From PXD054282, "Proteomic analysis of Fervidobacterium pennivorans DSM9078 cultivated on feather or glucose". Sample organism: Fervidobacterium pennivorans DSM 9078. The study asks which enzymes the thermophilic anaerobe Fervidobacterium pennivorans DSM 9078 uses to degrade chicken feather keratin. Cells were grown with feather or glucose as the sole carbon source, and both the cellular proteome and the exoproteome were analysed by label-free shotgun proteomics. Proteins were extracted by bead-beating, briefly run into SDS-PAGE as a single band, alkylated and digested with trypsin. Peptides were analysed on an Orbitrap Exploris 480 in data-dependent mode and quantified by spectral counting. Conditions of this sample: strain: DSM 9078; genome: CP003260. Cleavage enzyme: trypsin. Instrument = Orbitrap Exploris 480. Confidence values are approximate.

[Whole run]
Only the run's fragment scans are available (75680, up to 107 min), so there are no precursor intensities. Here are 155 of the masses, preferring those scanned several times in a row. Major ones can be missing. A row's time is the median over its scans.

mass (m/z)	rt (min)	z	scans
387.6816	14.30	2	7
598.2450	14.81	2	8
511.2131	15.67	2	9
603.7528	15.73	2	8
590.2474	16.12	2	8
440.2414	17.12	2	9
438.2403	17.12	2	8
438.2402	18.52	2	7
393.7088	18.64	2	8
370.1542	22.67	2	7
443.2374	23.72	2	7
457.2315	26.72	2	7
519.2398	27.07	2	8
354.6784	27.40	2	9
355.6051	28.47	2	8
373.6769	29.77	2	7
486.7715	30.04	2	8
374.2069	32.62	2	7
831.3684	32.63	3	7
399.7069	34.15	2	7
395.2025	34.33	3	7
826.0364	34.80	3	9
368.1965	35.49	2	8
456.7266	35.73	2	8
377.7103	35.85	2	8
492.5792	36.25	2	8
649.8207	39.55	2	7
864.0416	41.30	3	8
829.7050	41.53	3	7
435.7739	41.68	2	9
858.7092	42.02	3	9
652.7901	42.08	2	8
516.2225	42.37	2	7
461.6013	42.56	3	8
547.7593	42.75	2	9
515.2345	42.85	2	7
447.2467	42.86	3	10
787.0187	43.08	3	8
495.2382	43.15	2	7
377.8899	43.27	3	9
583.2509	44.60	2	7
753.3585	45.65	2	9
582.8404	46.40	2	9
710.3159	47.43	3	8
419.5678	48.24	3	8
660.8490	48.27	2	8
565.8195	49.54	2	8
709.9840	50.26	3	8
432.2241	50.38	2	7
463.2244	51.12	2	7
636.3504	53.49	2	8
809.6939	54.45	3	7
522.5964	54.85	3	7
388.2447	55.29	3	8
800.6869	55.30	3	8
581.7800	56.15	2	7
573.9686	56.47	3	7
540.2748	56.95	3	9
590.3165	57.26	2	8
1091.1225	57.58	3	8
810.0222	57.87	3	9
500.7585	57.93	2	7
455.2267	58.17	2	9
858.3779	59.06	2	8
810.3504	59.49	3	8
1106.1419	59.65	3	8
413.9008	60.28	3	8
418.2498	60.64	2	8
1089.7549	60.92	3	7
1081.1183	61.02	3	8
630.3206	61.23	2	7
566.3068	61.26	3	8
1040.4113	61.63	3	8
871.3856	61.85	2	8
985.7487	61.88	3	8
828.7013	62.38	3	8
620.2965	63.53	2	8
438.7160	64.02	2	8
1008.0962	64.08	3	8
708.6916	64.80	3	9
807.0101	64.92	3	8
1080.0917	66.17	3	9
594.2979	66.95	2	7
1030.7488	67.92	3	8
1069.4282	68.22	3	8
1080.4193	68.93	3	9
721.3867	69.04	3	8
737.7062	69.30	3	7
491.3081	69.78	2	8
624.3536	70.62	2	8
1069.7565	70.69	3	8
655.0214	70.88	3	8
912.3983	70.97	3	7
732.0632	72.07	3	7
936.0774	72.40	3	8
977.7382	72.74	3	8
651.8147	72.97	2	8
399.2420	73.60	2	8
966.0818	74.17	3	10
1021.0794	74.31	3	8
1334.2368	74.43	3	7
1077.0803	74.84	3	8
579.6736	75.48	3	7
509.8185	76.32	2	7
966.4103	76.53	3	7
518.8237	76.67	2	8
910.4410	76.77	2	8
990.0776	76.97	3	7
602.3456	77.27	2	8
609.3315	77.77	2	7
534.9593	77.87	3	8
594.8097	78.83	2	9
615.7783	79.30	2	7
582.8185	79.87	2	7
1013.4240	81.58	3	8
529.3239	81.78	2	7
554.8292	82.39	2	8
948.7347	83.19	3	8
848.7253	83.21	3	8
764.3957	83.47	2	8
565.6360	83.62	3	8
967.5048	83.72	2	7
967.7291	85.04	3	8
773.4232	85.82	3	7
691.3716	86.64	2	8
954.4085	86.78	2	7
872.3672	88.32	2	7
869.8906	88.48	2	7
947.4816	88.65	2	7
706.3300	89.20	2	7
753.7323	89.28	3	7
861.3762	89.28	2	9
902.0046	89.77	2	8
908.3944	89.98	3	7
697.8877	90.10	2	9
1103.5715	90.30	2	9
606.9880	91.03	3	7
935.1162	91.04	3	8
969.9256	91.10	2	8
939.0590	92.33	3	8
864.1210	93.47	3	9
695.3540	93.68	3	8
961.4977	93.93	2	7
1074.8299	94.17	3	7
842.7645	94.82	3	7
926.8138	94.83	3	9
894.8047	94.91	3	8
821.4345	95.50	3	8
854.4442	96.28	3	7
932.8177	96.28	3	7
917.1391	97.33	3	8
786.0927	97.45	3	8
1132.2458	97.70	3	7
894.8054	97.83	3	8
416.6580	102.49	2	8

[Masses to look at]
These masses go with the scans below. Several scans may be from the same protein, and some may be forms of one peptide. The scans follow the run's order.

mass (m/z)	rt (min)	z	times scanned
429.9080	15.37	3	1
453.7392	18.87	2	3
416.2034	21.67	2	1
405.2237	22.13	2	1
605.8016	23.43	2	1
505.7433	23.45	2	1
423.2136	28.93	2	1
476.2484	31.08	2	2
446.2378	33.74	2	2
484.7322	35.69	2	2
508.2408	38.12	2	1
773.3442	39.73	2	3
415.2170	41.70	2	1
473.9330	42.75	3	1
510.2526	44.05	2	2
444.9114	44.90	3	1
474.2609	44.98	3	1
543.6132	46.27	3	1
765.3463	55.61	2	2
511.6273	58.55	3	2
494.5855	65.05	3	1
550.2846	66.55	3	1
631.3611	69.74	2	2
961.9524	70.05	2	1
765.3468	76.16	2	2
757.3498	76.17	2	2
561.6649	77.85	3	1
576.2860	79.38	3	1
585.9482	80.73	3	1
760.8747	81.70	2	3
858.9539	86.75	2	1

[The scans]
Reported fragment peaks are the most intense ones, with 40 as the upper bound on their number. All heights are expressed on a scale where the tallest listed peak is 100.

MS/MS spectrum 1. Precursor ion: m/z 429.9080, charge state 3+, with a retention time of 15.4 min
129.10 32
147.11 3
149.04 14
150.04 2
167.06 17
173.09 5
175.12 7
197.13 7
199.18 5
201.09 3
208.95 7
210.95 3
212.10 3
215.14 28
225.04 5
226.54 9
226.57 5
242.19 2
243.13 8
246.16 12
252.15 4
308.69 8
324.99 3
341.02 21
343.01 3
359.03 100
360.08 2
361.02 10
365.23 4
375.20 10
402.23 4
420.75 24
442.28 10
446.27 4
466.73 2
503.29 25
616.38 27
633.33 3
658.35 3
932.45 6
Peptide candidates:
* VKKPMEEGTIR (confidence 0.90)
Source protein: Thioredoxin reductase (Ferpe_0971, H9UC38)
Explained peaks: 175.12: y1, 446.27: y4, 466.73: y8^2, 932.45: y8

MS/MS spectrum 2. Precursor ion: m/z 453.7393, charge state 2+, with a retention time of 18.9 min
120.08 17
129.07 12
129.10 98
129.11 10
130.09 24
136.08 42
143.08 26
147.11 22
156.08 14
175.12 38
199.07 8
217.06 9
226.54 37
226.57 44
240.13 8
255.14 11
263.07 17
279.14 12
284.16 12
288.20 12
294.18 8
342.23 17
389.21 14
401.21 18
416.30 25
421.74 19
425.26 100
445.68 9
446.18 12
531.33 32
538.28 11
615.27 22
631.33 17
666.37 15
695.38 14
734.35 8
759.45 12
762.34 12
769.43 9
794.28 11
Peptide candidates:
* M(ox)DIDIRK (confidence 0.99)
Source protein: Methenyl tetrahydrofolate cyclohydrolase (Ferpe_1443, H9UDC1)
Explained peaks: 129.10: y1-18, 129.11: imm. R, 130.09: y1-17, 147.11: y1, 199.07: b2-64, 263.07: b2, 416.30: y3, 421.74: p-64^2, 531.33: y4

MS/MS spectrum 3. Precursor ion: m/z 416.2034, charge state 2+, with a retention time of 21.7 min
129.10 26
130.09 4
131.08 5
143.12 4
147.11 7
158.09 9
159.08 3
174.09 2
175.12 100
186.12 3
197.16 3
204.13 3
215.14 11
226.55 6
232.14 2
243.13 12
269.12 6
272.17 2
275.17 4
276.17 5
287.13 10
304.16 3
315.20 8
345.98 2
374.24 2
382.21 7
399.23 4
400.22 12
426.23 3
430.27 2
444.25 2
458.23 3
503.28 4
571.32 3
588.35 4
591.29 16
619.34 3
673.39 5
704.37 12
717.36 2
Peptide candidates:
* NSWEPAK (confidence 0.90)
Source protein: Thioredoxin reductase (Ferpe_0971, H9UC38)
Explained peaks: 129.10: y1-18, 130.09: y1-17, 147.11: y1, 174.09: a2, 315.20: y3, 426.23: y4-18, 444.25: y4, 717.36: y6

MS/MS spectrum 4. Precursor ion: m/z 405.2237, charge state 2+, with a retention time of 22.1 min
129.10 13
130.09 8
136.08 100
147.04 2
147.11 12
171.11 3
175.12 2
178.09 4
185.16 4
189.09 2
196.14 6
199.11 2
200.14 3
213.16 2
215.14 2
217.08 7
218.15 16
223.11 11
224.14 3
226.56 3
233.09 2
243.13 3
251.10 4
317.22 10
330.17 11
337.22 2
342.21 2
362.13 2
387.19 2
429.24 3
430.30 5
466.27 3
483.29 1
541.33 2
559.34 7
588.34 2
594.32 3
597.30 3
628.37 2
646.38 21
Peptide candidates:
* YSEIVAK (confidence 0.98)
Source protein: Methenyl tetrahydrofolate cyclohydrolase (Ferpe_1443, H9UDC1)
Explained peaks: 129.10: y1-18, 130.09: y1-17, 136.08: imm. Y, 147.11: y1, 171.11: VA internal, 185.16: IV-28 internal, 189.09: SE-28 internal, 200.14: y2-18, 213.16: IV internal, 215.14: EI-28 internal, 217.08: SE internal, 218.15: y2, 223.11: a2, 233.09: b2-18, 243.13: EI internal, 251.10: b2, 317.22: y3, 330.17: SEI internal, 362.13: b3-18, 429.24: SEIV internal, 430.30: y4, 541.33: y5-18, 559.34: y5, 628.37: y6-18, 646.38: y6

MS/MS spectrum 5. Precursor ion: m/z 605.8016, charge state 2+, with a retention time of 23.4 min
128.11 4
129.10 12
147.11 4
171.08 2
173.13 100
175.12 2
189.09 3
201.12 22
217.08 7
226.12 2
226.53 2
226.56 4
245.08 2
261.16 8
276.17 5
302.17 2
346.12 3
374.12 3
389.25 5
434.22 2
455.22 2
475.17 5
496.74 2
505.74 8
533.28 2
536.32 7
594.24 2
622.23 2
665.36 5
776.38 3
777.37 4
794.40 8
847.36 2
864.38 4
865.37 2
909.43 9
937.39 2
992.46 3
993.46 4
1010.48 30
Peptide candidates:
* SITDEEFKNK (confidence 0.99)
Source protein: Methenyl tetrahydrofolate cyclohydrolase (Ferpe_1443, H9UDC1)
Explained peaks: 129.10: y1-18, 147.11: y1, 173.13: a2, 189.09: TD-28 internal, 201.12: b2, 217.08: TD internal, 245.08: DE internal, 261.16: y2, 276.17: FK internal, 302.17: b3, 346.12: TDE internal, 374.12: DEE internal, 389.25: y3, 455.22: y7^2, 475.17: TDEE internal, 496.74: y8-18^2, 505.74: y8^2, 536.32: y4, 665.36: y5, 776.38: y6-18, 777.37: y6-17, 794.40: y6, 909.43: y7, 992.46: y8-18, 1010.48: y8

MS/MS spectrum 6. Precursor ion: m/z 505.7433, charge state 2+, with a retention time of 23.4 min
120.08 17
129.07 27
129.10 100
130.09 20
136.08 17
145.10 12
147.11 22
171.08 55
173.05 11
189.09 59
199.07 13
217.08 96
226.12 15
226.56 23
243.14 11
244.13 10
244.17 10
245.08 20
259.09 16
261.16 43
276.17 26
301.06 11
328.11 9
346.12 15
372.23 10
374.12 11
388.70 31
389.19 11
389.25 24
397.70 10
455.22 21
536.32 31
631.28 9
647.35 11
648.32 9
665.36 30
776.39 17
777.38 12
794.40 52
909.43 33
Against scan 5, this peptide measures about 200.12 Da lighter. Recurring here: that scan's y1, y2, y3, y4, y5, y6, y7 and y7^2.
Peptide candidates:
* TDEEFKNK (confidence 0.99)
Source protein: Methenyl tetrahydrofolate cyclohydrolase (Ferpe_1443, H9UDC1)
Explained peaks: 120.08: imm. F, 129.10: y1-18, 130.09: y1-17, 147.11: y1, 189.09: a2, 199.07: b2-18, 217.08: b2, 243.14: y2-18, 244.13: y2-17, 245.08: DE internal, 259.09: EE internal, 261.16: y2, 276.17: FK internal, 328.11: b3-18, 346.12: b3, 372.23: y3-17, 374.12: DEE internal, 388.70: y6-18^2, 389.19: y6-17^2, 389.25: y3, 397.70: y6^2, 455.22: y7^2, 536.32: y4, 647.35: y5-18, 665.36: y5, 776.39: y6-18, 777.38: y6-17, 794.40: y6, 909.43: y7

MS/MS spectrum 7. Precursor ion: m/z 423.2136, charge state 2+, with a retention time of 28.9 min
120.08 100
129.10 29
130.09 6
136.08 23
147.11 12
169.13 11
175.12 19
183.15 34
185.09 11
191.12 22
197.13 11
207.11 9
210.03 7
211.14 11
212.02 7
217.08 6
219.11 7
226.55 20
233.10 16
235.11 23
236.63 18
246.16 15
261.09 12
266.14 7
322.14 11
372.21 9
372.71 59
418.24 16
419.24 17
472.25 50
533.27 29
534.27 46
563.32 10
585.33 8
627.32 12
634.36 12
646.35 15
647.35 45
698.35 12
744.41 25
Peptide candidates:
* FAAM(ox)YVK (confidence 0.95)
Source protein: Thioredoxin reductase (Ferpe_0971, H9UC38)
Explained peaks: 120.08: imm. F, 129.10: y1-18, 130.09: y1-17, 136.08: imm. Y, 147.11: y1, 191.12: a2, 219.11: b2, 563.32: y5-64, 627.32: y5, 634.36: y6-64, 698.35: y6

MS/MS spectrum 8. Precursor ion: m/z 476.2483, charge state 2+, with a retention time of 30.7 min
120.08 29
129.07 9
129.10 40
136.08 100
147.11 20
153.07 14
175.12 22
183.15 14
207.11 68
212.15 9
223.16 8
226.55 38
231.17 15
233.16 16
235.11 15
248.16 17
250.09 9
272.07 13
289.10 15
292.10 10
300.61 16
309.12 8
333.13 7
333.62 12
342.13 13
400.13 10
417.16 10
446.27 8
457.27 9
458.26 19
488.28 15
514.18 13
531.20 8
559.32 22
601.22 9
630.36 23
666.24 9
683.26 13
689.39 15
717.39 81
Peptide candidates:
* AYSAAELAR (confidence 0.99)
Source protein: Methenyl tetrahydrofolate cyclohydrolase (Ferpe_1443, H9UDC1)
Explained peaks: 136.08: imm. Y, 175.12: y1, 207.11: a2, 235.11: b2, 488.28: y4, 559.32: y5, 630.36: y6, 717.39: y7

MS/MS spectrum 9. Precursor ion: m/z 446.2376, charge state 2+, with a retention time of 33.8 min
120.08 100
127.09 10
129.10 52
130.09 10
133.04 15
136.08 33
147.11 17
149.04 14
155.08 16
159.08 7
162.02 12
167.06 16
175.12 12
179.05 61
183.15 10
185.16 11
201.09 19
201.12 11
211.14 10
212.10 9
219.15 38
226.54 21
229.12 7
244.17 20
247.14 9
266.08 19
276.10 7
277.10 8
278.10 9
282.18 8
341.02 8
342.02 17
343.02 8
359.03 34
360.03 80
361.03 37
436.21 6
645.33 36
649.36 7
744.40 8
Peptide candidates:
* FVNLENR (confidence 0.95)
Source protein: Thioredoxin reductase (Ferpe_0971, H9UC38)
Explained peaks: 120.08: imm. F, 175.12: y1, 219.15: a2, 247.14: b2, 645.33: y5, 744.40: y6

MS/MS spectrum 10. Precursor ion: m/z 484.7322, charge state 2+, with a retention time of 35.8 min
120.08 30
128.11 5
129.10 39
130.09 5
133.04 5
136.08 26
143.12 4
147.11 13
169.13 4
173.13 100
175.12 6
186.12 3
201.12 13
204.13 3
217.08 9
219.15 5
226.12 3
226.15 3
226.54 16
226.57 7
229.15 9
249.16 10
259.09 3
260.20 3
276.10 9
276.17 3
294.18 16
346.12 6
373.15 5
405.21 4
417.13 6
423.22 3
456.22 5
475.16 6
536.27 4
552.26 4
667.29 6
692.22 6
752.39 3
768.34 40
Against scan 5, this peptide measures about 242.14 Da lighter. Shared peaks include scan 5's b2 and y1. Shifted by that mass: scan 5's y4 to 294.18 (y2 here), y5 to 423.22 (y3 here), y6 to 552.26 (y4 here), y7 to 667.29 (y5 here), y8 to 768.34 (y6 here).
Peptide candidates:
* SITDEEFK (confidence 0.99)
Source protein: Methenyl tetrahydrofolate cyclohydrolase (Ferpe_1443, H9UDC1)
Explained peaks: 120.08: imm. F, 129.10: y1-18, 130.09: y1-17, 147.11: y1, 173.13: a2, 201.12: b2, 217.08: TD internal, 259.09: EE internal, 276.17: y2-18, 294.18: y2, 346.12: TDE internal, 405.21: y3-18, 423.22: y3, 475.16: TDEE internal, 552.26: y4, 667.29: y5, 768.34: y6

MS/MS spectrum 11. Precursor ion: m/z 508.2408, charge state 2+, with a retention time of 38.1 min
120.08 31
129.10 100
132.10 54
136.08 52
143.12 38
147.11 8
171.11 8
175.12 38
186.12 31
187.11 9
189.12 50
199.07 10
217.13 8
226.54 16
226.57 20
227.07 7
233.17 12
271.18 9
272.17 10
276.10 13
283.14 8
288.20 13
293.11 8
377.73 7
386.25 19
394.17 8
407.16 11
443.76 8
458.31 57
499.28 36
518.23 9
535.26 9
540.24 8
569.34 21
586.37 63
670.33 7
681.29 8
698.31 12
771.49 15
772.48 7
Peptide candidates:
* KYENYEGL (confidence 0.99)
Source protein: Methenyl tetrahydrofolate cyclohydrolase (Ferpe_1443, H9UDC1)
Explained peaks: 132.10: y1, 136.08: imm. Y, 171.11: y2-18, 189.12: y2, 407.16: YEN internal, 518.23: b4-17, 535.26: b4, 681.29: b5-17, 698.31: b5

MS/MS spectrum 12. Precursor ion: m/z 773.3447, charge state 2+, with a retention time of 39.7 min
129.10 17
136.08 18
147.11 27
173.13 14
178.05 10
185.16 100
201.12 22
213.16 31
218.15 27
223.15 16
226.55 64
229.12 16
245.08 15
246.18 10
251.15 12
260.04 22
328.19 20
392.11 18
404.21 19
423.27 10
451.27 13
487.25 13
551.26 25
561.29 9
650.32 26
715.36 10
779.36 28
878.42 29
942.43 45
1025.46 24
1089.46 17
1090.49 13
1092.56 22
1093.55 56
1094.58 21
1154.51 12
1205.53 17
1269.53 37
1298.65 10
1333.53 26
Peptide candidates:
* VLDEM(ox)YEVM(ox)GEAK (confidence 0.99)
Source protein: Methenyl tetrahydrofolate cyclohydrolase (Ferpe_1443, H9UDC1)
Explained peaks: 129.10: y1-18, 136.08: imm. Y, 147.11: y1, 185.16: a2, 201.12: y2-17, 213.16: b2, 218.15: y2, 229.12: LD internal, 245.08: DE internal, 328.19: b3, 392.11: DEM(ox) internal, 404.21: y4, 487.25: y5-64, 551.26: y5, 650.32: y6, 715.36: y7-64, 779.36: y7, 878.42: y8-64, 942.43: y8, 1025.46: y9-64, 1089.46: y9, 1154.51: y10-64, 1269.53: y11-64, 1333.53: y11

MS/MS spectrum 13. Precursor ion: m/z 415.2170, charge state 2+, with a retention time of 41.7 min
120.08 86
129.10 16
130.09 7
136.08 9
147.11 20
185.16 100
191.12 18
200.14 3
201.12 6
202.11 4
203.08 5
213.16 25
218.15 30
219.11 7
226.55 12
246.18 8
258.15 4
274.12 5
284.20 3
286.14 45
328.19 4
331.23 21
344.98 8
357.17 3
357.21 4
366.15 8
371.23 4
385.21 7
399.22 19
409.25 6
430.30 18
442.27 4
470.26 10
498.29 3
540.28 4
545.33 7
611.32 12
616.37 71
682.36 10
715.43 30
Compared with scan 7, this peptide measures about 15.99 Da lighter. Recurring here: that scan's b2 and y1. Moved by the same mass: scan 7's y5 to 611.32, y6 to 682.36.
Peptide candidates:
* FAAMYVK (confidence 0.99)
Source protein: Thioredoxin reductase (Ferpe_0971, H9UC38)
Explained peaks: 120.08: imm. F, 129.10: y1-18, 130.09: y1-17, 136.08: imm. Y, 147.11: y1, 191.12: a2, 219.11: b2, 246.18: y2, 274.12: AAM internal, 366.15: AMY internal, 409.25: y3, 540.28: y4, 611.32: y5, 682.36: y6
Likely interfering peptide: IVADVLAK [z=2] - 213.16: b2, 218.15: y2, 284.20: b3, 331.23: y3, 399.22: b4, 430.30: y4, 498.29: b5, 545.33: y5, 616.37: y6, 715.43: y7

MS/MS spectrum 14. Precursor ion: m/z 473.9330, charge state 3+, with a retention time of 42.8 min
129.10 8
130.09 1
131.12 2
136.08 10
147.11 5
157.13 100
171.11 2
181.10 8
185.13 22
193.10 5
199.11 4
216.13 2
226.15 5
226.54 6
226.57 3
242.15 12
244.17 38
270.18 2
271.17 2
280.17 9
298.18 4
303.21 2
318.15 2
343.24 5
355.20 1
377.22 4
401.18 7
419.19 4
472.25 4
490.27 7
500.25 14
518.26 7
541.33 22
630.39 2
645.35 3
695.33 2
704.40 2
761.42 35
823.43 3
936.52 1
Peptide candidates:
* IQELIKENGFTK (confidence 0.90)
Source protein: Methenyl tetrahydrofolate cyclohydrolase (Ferpe_1443, H9UDC1)
Explained peaks: 129.10: y1-18, 130.09: y1-17, 147.11: y1, 242.15: b2, 377.22: y3-18, 645.35: y11-17^2, 695.33: y6, 823.43: y7, 936.52: y8

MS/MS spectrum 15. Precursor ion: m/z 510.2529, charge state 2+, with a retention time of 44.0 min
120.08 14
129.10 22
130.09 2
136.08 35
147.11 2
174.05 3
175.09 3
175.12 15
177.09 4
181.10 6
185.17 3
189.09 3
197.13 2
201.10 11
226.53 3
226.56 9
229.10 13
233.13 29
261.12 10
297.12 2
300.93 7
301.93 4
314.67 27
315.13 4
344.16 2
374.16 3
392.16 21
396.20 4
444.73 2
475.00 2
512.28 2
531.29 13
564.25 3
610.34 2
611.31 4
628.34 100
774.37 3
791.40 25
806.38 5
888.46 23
Peptide candidates:
* MPYPGGLER (confidence 0.99)
Source protein: Thioredoxin reductase (Ferpe_0971, H9UC38)
Explained peaks: 136.08: imm. Y, 175.12: y1, 201.10: a2, 229.10: b2, 233.13: PY-28 internal, 261.12: PY internal, 314.67: y6^2, 374.16: b3-18, 392.16: b3, 396.20: y7^2, 444.73: y8^2, 531.29: y5, 611.31: y6-17, 628.34: y6, 774.37: y7-17, 791.40: y7, 888.46: y8

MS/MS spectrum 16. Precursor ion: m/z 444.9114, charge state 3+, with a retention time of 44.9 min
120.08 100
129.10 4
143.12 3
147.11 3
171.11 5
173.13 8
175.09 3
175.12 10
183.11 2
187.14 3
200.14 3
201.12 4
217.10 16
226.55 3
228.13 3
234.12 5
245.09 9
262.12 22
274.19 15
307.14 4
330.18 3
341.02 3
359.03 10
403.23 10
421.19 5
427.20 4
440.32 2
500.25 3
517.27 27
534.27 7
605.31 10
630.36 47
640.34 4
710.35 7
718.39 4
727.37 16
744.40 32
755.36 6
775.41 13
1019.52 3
Peptide candidates:
* LTVEELC(cam)NKVK (confidence 0.60)
Source protein: Methenyl tetrahydrofolate cyclohydrolase (Ferpe_1443, H9UDC1), if the peptide is right
Explained peaks: 129.10: y1-18, 147.11: y1, 187.14: a2, 744.40: y6-17, 1019.52: y8
Likely interfering peptide: LGLALNC(cam)K [z=2] - 171.11: b2, 307.14: y2, 421.19: y3, 534.27: y4, 605.31: y5, 718.39: y6, 775.41: y7

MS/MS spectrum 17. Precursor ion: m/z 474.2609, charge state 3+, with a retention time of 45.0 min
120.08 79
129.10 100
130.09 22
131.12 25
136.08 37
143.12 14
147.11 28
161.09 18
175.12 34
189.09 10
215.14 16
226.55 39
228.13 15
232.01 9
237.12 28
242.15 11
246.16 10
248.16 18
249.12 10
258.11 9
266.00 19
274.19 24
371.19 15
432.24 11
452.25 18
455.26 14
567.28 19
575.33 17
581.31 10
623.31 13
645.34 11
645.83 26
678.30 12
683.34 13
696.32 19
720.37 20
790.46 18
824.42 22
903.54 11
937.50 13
Relative to scan 14, this peptide measures about 0.98 Da heavier. The peaks in common include scan 14's b2 and y1. Shifted by that mass: scan 14's y6 to 696.32, y7 to 824.42, y8 to 937.50.
Peptide candidates:
* IQELIKEN(deam)GFTK (confidence 0.99)
Source protein: Methenyl tetrahydrofolate cyclohydrolase (Ferpe_1443, H9UDC1)
Explained peaks: 120.08: imm. F, 129.10: y1-18, 130.09: y1-17, 147.11: y1, 242.15: b2, 248.16: y2, 371.19: b3, 452.25: y4, 567.28: y5, 581.31: y10-18^2, 645.34: y11-18^2, 645.83: y11-17^2, 678.30: y6-18, 696.32: y6, 824.42: y7, 937.50: y8

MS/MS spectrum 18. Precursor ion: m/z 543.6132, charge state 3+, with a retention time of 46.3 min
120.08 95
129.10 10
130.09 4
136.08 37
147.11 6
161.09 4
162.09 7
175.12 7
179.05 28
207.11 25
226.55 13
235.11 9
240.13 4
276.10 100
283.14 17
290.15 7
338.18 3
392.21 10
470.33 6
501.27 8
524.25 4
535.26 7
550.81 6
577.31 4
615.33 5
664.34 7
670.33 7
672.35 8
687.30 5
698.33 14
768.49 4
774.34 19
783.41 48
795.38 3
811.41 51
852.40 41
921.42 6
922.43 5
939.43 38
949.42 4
Peptide candidates:
* EGVNEVVLVERDDR (confidence 0.90)
Source protein: Thioredoxin reductase (Ferpe_0971, H9UC38)
Explained peaks: 175.12: y1, 290.15: y2, 501.27: y8^2, 550.81: y9^2, 615.33: y10^2, 672.35: y11^2

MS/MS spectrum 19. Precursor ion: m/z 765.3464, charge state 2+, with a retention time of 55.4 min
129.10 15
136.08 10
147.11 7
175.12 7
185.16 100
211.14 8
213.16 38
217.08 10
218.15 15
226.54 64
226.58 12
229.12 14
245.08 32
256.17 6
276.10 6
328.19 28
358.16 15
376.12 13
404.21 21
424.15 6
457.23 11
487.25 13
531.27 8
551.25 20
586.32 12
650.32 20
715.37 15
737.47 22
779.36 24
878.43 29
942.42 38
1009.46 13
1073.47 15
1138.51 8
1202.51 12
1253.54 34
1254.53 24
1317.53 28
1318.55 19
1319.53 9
Relative to scan 12, this peptide measures about 16.00 Da lighter. Recurring here: scan 12's b3, y1, y2, y4, y5, y6, y7 and y8. Moved by the same mass: that scan's y9 to 1073.47, y11 to 1317.53.
Peptide candidates:
* VLDEMYEVM(ox)GEAK (confidence 0.99)
Source protein: Methenyl tetrahydrofolate cyclohydrolase (Ferpe_1443, H9UDC1)
Explained peaks: 129.10: y1-18, 136.08: imm. Y, 147.11: y1, 185.16: a2, 213.16: b2, 217.08: DE-28 internal, 218.15: y2, 229.12: LD internal, 245.08: DE internal, 328.19: b3, 358.16: LDE internal, 376.12: DEM internal, 404.21: y4, 424.15: EMY internal, 457.23: b4, 487.25: y5-64, 551.25: y5, 586.32: y6-64, 650.32: y6, 715.37: y7-64, 779.36: y7, 878.43: y8-64, 942.42: y8, 1009.46: y9-64, 1073.47: y9, 1138.51: y10-64, 1202.51: y10, 1253.54: y11-64, 1317.53: y11

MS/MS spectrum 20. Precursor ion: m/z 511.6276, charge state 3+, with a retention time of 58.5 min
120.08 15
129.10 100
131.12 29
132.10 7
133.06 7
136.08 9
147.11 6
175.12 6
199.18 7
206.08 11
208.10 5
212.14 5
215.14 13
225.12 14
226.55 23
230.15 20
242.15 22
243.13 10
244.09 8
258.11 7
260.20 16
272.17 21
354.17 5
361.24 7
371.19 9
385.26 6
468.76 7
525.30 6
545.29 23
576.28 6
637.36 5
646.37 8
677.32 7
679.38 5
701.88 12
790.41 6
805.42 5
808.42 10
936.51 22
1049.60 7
Relative to scan 14, the neutral mass is about 113.08 Da heavier. The peaks in common include that scan's b2. Moved by the same mass: scan 14's y1 to 260.20 (y2 here), y6 to 808.42 (y7 here), y7 to 936.51 (y8 here), y8 to 1049.60 (y9 here).
Peptide candidates:
* IQELIKENGFTKI (confidence 0.99)
Source protein: Methenyl tetrahydrofolate cyclohydrolase (Ferpe_1443, H9UDC1)
Explained peaks: 120.08: imm. F, 132.10: y1, 225.12: b2-17, 242.15: b2, 260.20: y2, 354.17: b3-17, 361.24: y3, 371.19: b3, 468.76: y8^2, 525.30: y9^2, 637.36: y11-18^2, 646.37: y11^2, 679.38: y6, 701.88: y12-17^2, 790.41: y7-18, 808.42: y7, 936.51: y8, 1049.60: y9

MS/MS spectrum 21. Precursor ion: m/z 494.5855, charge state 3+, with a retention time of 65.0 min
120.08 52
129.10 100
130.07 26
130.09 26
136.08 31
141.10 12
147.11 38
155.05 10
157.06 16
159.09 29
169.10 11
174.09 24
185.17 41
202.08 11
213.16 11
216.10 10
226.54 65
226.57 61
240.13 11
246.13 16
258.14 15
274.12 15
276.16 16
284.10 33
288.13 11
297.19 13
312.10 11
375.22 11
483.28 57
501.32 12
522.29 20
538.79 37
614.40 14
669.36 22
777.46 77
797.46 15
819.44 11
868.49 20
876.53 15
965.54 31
Peptide candidates:
* NSWEPAKFFVEK (confidence 0.99)
Source protein: Thioredoxin reductase (Ferpe_0971, H9UC38)
Explained peaks: 120.08: imm. F, 129.10: y1-18, 130.09: y1-17, 147.11: y1, 159.09: imm. W, 174.09: a2, 202.08: b2, 258.14: y2-18, 276.16: y2, 297.19: PAK internal, 375.22: y3, 483.28: y8^2, 522.29: y4, 538.79: y9-18^2, 669.36: y5, 797.46: y6, 868.49: y7, 965.54: y8

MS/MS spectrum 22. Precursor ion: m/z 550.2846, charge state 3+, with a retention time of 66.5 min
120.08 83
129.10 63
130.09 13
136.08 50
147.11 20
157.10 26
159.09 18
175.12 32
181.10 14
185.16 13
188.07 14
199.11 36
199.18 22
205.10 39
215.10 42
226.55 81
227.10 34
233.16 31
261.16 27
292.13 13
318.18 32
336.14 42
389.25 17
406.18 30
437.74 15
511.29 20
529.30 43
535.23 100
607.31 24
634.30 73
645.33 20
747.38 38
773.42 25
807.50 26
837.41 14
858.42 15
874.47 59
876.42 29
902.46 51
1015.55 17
Peptide candidates:
* KAVETPFELVEC(cam)AR (confidence 0.99)
Source protein: Methenyl tetrahydrofolate cyclohydrolase (Ferpe_1443, H9UDC1)
Explained peaks: 120.08: imm. F, 175.12: y1, 181.10: TP-18 internal, 199.11: TP internal, 406.18: y3, 511.29: b5-18, 529.30: b5, 535.23: y4, 634.30: y5, 747.38: y6, 773.42: b7, 858.42: y7-18, 874.47: a8, 876.42: y7, 902.46: b8, 1015.55: b9

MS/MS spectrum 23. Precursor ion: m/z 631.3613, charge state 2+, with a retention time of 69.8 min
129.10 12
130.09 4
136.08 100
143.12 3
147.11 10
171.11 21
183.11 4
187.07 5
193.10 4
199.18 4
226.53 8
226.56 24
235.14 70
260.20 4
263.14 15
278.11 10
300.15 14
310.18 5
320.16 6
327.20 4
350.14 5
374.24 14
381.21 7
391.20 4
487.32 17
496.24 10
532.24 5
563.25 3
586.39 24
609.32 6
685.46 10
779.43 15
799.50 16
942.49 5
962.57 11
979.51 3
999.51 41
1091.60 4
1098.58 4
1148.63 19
Peptide candidates:
* IGEYNVVINLK (confidence 0.99)
Source protein: Methenyl tetrahydrofolate cyclohydrolase (Ferpe_1443, H9UDC1)
Explained peaks: 129.10: y1-18, 130.09: y1-17, 136.08: imm. Y, 143.12: a2, 147.11: y1, 171.11: b2, 187.07: GE internal, 260.20: y2, 278.11: YN internal, 300.15: b3, 327.20: VIN internal, 374.24: y3, 487.32: y4, 586.39: y5, 685.46: y6, 799.50: y7, 962.57: y8, 1098.58: b10-17, 1148.63: y10
Likely interfering peptide: YVGYGLIDAYK [z=2] - 263.14: b2, 310.18: y2, 320.16: b3, 381.21: y3, 496.24: y4, 609.32: y5, 779.43: y7, 942.49: y8, 999.51: y9

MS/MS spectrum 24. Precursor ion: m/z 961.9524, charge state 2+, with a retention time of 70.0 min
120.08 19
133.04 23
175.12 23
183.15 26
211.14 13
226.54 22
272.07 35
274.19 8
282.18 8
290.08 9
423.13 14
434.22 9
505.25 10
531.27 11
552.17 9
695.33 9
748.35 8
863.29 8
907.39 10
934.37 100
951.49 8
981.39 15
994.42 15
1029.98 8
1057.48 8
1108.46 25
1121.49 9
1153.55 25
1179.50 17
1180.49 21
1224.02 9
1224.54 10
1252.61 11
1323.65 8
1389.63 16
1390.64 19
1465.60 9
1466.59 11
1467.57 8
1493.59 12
Peptide candidates:
* WGNQNAVSDAYSAAELAR (confidence 0.90)
Source protein: Methenyl tetrahydrofolate cyclohydrolase (Ferpe_1443, H9UDC1)
Explained peaks: 175.12: y1, 951.49: y9, 1153.55: y11, 1252.61: y12, 1323.65: y13

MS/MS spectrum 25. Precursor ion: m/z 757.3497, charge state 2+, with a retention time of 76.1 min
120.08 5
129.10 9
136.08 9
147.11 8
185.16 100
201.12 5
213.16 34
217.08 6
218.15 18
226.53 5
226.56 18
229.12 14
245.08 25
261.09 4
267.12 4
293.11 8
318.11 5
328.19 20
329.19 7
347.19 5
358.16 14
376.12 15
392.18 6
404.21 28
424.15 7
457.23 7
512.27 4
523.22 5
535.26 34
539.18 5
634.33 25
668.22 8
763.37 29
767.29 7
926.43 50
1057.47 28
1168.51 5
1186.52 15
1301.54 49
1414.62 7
Relative to scan 19, the neutral mass is about 15.99 Da lighter. Shared peaks include that scan's b2, b3, b4, y1, y2 and y4. Shifted by that mass: that scan's y5 to 535.26, y6 to 634.33, y7 to 763.37, y8 to 926.43, y9 to 1057.47.
Peptide candidates:
* VLDEMYEVMGEAK (confidence 0.99)
Source protein: Methenyl tetrahydrofolate cyclohydrolase (Ferpe_1443, H9UDC1)
Explained peaks: 129.10: y1-18, 136.08: imm. Y, 147.11: y1, 185.16: a2, 201.12: y2-17, 213.16: b2, 217.08: DE-28 internal, 218.15: y2, 229.12: LD internal, 245.08: DE internal, 261.09: EM internal, 293.11: YE internal, 318.11: MGE internal, 328.19: b3, 329.19: y3-18, 347.19: y3, 358.16: LDE internal, 376.12: DEM internal, 392.18: YEV internal, 404.21: y4, 424.15: EMY internal, 457.23: b4, 523.22: MYEV internal, 535.26: y5, 539.18: DEMY internal, 634.33: y6, 763.37: y7, 926.43: y8, 1057.47: y9, 1168.51: y10-18, 1186.52: y10, 1301.54: y11, 1414.62: y12

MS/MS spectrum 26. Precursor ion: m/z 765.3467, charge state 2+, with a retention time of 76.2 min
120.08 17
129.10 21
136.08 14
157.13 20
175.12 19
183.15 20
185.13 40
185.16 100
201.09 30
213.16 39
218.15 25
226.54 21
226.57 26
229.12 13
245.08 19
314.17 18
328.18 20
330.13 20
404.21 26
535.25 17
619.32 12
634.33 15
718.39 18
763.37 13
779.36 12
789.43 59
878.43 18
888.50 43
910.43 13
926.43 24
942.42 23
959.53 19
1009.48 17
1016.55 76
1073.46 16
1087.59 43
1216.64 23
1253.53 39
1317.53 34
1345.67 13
Same precursor as scan 19, but 21 min later. A modification may sit on another residue here, which would move the fragments between the two sites. The peaks in common include scan 19's b2, b3, y2, y4, y9 and y11.
Peptide candidates:
* VLDEM(ox)YEVMGEAK (confidence 0.99)
Source protein: Methenyl tetrahydrofolate cyclohydrolase (Ferpe_1443, H9UDC1)
Explained peaks: 129.10: y1-18, 136.08: imm. Y, 185.16: a2, 213.16: b2, 218.15: y2, 328.18: b3, 404.21: y4, 535.25: y5, 634.33: y6, 763.37: y7, 926.43: y8, 1073.46: y9, 1253.53: y11-64, 1317.53: y11
Likely interfering peptide: IAEEAGAVAVMALER [z=2] - 175.12: y1, 185.13: b2, 314.17: b3, 619.32: y5, 718.39: y6, 789.43: y7, 888.50: y8, 959.53: y9, 1016.55: y10, 1087.59: y11, 1216.64: y12, 1345.67: y13

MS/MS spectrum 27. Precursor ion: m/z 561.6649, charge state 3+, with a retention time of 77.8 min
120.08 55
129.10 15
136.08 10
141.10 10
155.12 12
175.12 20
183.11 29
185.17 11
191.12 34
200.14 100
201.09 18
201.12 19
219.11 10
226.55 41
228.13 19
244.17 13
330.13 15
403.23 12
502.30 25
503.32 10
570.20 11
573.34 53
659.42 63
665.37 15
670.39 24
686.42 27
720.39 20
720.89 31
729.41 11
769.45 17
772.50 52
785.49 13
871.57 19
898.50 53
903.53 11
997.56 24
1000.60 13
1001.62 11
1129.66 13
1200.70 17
Peptide candidates:
* RLTLEGVEVIAVVER (confidence 0.99)
Source protein: Thioredoxin reductase (Ferpe_0971, H9UC38)
Explained peaks: 175.12: y1, 403.23: y3, 502.30: y4, 573.34: y5, 670.39: b6, 686.42: y6, 769.45: b7, 785.49: y7, 898.50: b8, 997.56: b9
Likely interfering peptide: NLQEAEEVLVGSLRK [z=3] - 228.13: b2, 659.42: y6, 772.50: y7, 871.57: y8, 1129.66: y10, 1200.70: y11

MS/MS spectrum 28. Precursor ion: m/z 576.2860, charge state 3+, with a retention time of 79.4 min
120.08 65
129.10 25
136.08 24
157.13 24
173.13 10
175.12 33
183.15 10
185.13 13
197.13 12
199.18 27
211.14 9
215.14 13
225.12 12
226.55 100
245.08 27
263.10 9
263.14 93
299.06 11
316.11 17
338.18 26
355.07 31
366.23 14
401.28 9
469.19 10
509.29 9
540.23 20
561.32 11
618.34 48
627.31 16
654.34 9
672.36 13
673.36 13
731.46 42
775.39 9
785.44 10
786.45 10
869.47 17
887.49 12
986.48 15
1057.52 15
Peptide candidates: no reliable match

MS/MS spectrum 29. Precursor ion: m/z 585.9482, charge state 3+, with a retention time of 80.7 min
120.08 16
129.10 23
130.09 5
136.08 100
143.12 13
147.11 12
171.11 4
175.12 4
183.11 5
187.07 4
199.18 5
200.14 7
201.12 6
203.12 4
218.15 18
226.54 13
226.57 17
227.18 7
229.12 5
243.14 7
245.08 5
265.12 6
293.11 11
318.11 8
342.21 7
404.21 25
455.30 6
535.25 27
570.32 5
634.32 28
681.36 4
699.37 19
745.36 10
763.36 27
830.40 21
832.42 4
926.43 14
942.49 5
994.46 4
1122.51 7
Relative to scan 25, the neutral mass is about 242.14 Da heavier. Shared peaks include scan 25's y1, y2, y4, y5, y6, y7 and y8. Shifted by that mass: that scan's b2 to 455.30 (b4 here), b3 to 570.32 (b5 here), b4 to 699.37 (b6 here).
Peptide candidates:
* NKVLDEMYEVMGEAK (confidence 0.99)
Source protein: Methenyl tetrahydrofolate cyclohydrolase (Ferpe_1443, H9UDC1)
Explained peaks: 129.10: y1-18, 130.09: y1-17, 136.08: imm. Y, 147.11: y1, 187.07: GE internal, 200.14: y2-18, 201.12: y2-17, 218.15: y2, 229.12: LD internal, 243.14: b2, 245.08: DE internal, 265.12: YE-28 internal, 293.11: YE internal, 318.11: MGE internal, 342.21: b3, 404.21: y4, 455.30: b4, 535.25: y5, 570.32: b5, 634.32: y6, 681.36: b6-18, 699.37: b6, 745.36: y7-18, 763.36: y7, 830.40: b7, 926.43: y8, 1122.51: b9

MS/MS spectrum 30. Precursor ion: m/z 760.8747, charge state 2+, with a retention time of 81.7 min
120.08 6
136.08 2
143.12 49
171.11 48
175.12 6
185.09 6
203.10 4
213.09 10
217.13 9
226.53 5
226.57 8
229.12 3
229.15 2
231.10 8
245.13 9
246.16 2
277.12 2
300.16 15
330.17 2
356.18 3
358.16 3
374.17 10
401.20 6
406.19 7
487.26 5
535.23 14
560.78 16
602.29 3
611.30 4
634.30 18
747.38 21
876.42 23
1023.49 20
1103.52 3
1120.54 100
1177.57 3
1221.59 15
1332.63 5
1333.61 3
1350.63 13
Against scan 22, the neutral mass is about 128.10 Da lighter. Recurring here: scan 22's y1, y3, y4, y5, y6 and y7. Moved by the same mass: that scan's b5 to 401.20 (b4 here).
Peptide candidates:
* AVETPFELVEC(cam)AR (confidence 0.99)
Source protein: Methenyl tetrahydrofolate cyclohydrolase (Ferpe_1443, H9UDC1)
Explained peaks: 120.08: imm. F, 143.12: a2, 171.11: b2, 175.12: y1, 203.10: ET-28 internal, 213.09: ET-18 internal, 217.13: PF-28 internal, 229.12: VE internal, 231.10: ET internal, 245.13: PF internal, 246.16: y2, 277.12: FE internal, 300.16: b3, 330.17: VET internal, 374.17: PFE internal, 401.20: b4, 406.19: y3, 487.26: PFEL internal, 535.23: y4, 560.78: y9^2, 602.29: y10-18^2, 611.30: y10^2, 634.30: y5, 747.38: y6, 876.42: y7, 1023.49: y8, 1103.52: y9-17, 1120.54: y9, 1221.59: y10, 1332.63: y11-18, 1333.61: y11-17, 1350.63: y11

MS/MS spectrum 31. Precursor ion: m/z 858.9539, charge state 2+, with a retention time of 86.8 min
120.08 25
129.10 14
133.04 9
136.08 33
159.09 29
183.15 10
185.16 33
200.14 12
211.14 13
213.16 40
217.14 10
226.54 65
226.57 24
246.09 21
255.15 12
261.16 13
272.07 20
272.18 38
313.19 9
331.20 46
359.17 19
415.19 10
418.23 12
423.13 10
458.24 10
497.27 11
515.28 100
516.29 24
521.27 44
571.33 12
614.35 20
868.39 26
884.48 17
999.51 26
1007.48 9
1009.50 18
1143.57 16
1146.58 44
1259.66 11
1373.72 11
Peptide candidates:
* VLMNLFDGNVVPSPSK (confidence 0.99)
Source protein: Tryptophan synthase beta chain (trpB, H9UCU6)
Explained peaks: 120.08: imm. F, 129.10: y1-18, 185.16: a2, 213.16: b2, 246.09: MN internal, 261.16: LF internal, 313.19: y3-18, 331.20: y3, 359.17: LMN internal, 418.23: y4, 458.24: b4, 497.27: y5-18, 515.28: y5, 571.33: b5, 614.35: y6, 884.48: y9, 999.51: y10, 1146.58: y11, 1259.66: y12, 1373.72: y13

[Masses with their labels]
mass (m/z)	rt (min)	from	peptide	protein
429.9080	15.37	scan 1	VKKPMEEGTIR	Thioredoxin reductase (H9UC38)
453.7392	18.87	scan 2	M(ox)DIDIRK	Methenyl tetrahydrofolate cyclohydrolase (H9UDC1)
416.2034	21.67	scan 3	NSWEPAK	Thioredoxin reductase (H9UC38)
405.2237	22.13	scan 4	YSEIVAK	Methenyl tetrahydrofolate cyclohydrolase (H9UDC1)
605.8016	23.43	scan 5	SITDEEFKNK	Methenyl tetrahydrofolate cyclohydrolase (H9UDC1)
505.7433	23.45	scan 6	TDEEFKNK	Methenyl tetrahydrofolate cyclohydrolase (H9UDC1)
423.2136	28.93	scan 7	FAAM(ox)YVK	Thioredoxin reductase (H9UC38)
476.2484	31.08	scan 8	AYSAAELAR	Methenyl tetrahydrofolate cyclohydrolase (H9UDC1)
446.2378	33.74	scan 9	FVNLENR	Thioredoxin reductase (H9UC38)
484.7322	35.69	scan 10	SITDEEFK	Methenyl tetrahydrofolate cyclohydrolase (H9UDC1)
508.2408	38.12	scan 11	KYENYEGL	Methenyl tetrahydrofolate cyclohydrolase (H9UDC1)
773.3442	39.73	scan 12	VLDEM(ox)YEVM(ox)GEAK	Methenyl tetrahydrofolate cyclohydrolase (H9UDC1)
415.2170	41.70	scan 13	FAAMYVK	Thioredoxin reductase (H9UC38)
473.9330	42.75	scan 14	IQELIKENGFTK	Methenyl tetrahydrofolate cyclohydrolase (H9UDC1)
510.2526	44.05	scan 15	MPYPGGLER	Thioredoxin reductase (H9UC38)
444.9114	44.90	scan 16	LTVEELC(cam)NKVK (uncertain)	Methenyl tetrahydrofolate cyclohydrolase (H9UDC1), if the peptide is right
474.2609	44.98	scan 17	IQELIKEN(deam)GFTK	Methenyl tetrahydrofolate cyclohydrolase (H9UDC1)
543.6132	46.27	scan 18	EGVNEVVLVERDDR	Thioredoxin reductase (H9UC38)
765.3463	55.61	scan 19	VLDEMYEVM(ox)GEAK	Methenyl tetrahydrofolate cyclohydrolase (H9UDC1)
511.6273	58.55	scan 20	IQELIKENGFTKI	Methenyl tetrahydrofolate cyclohydrolase (H9UDC1)
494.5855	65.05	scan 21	NSWEPAKFFVEK	Thioredoxin reductase (H9UC38)
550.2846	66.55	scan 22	KAVETPFELVEC(cam)AR	Methenyl tetrahydrofolate cyclohydrolase (H9UDC1)
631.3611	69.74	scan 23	IGEYNVVINLK	Methenyl tetrahydrofolate cyclohydrolase (H9UDC1)
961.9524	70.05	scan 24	WGNQNAVSDAYSAAELAR	Methenyl tetrahydrofolate cyclohydrolase (H9UDC1)
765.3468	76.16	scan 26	VLDEM(ox)YEVMGEAK	Methenyl tetrahydrofolate cyclohydrolase (H9UDC1)
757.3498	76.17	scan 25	VLDEMYEVMGEAK	Methenyl tetrahydrofolate cyclohydrolase (H9UDC1)
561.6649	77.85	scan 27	RLTLEGVEVIAVVER	Thioredoxin reductase (H9UC38)
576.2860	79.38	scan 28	not assigned	-
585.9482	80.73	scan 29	NKVLDEMYEVMGEAK	Methenyl tetrahydrofolate cyclohydrolase (H9UDC1)
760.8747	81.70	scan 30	AVETPFELVEC(cam)AR	Methenyl tetrahydrofolate cyclohydrolase (H9UDC1)
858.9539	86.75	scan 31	VLMNLFDGNVVPSPSK	trpB

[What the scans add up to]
- Scans 1, 3, 7, 9, 13, 15, 18, 21 and 27: 8 peptides of Thioredoxin reductase (Ferpe_0971, H9UC38). These scans cover residues 27-40, 148-154, 175-198, 318-336 and 360-370 of its 412 residues.
- Scans 2, 4, 5, 6, 8, 10, 11, 12, 14, 17, 19, 20, 22, 23, 24, 25, 26, 29 and 30: 15 peptides of Methenyl tetrahydrofolate cyclohydrolase (Ferpe_1443, H9UDC1). These scans cover residues 1-7, 53-60, 112-125, 130-154, 159-192 and 198-210 of its 210 residues. Scan 16 may belong here too.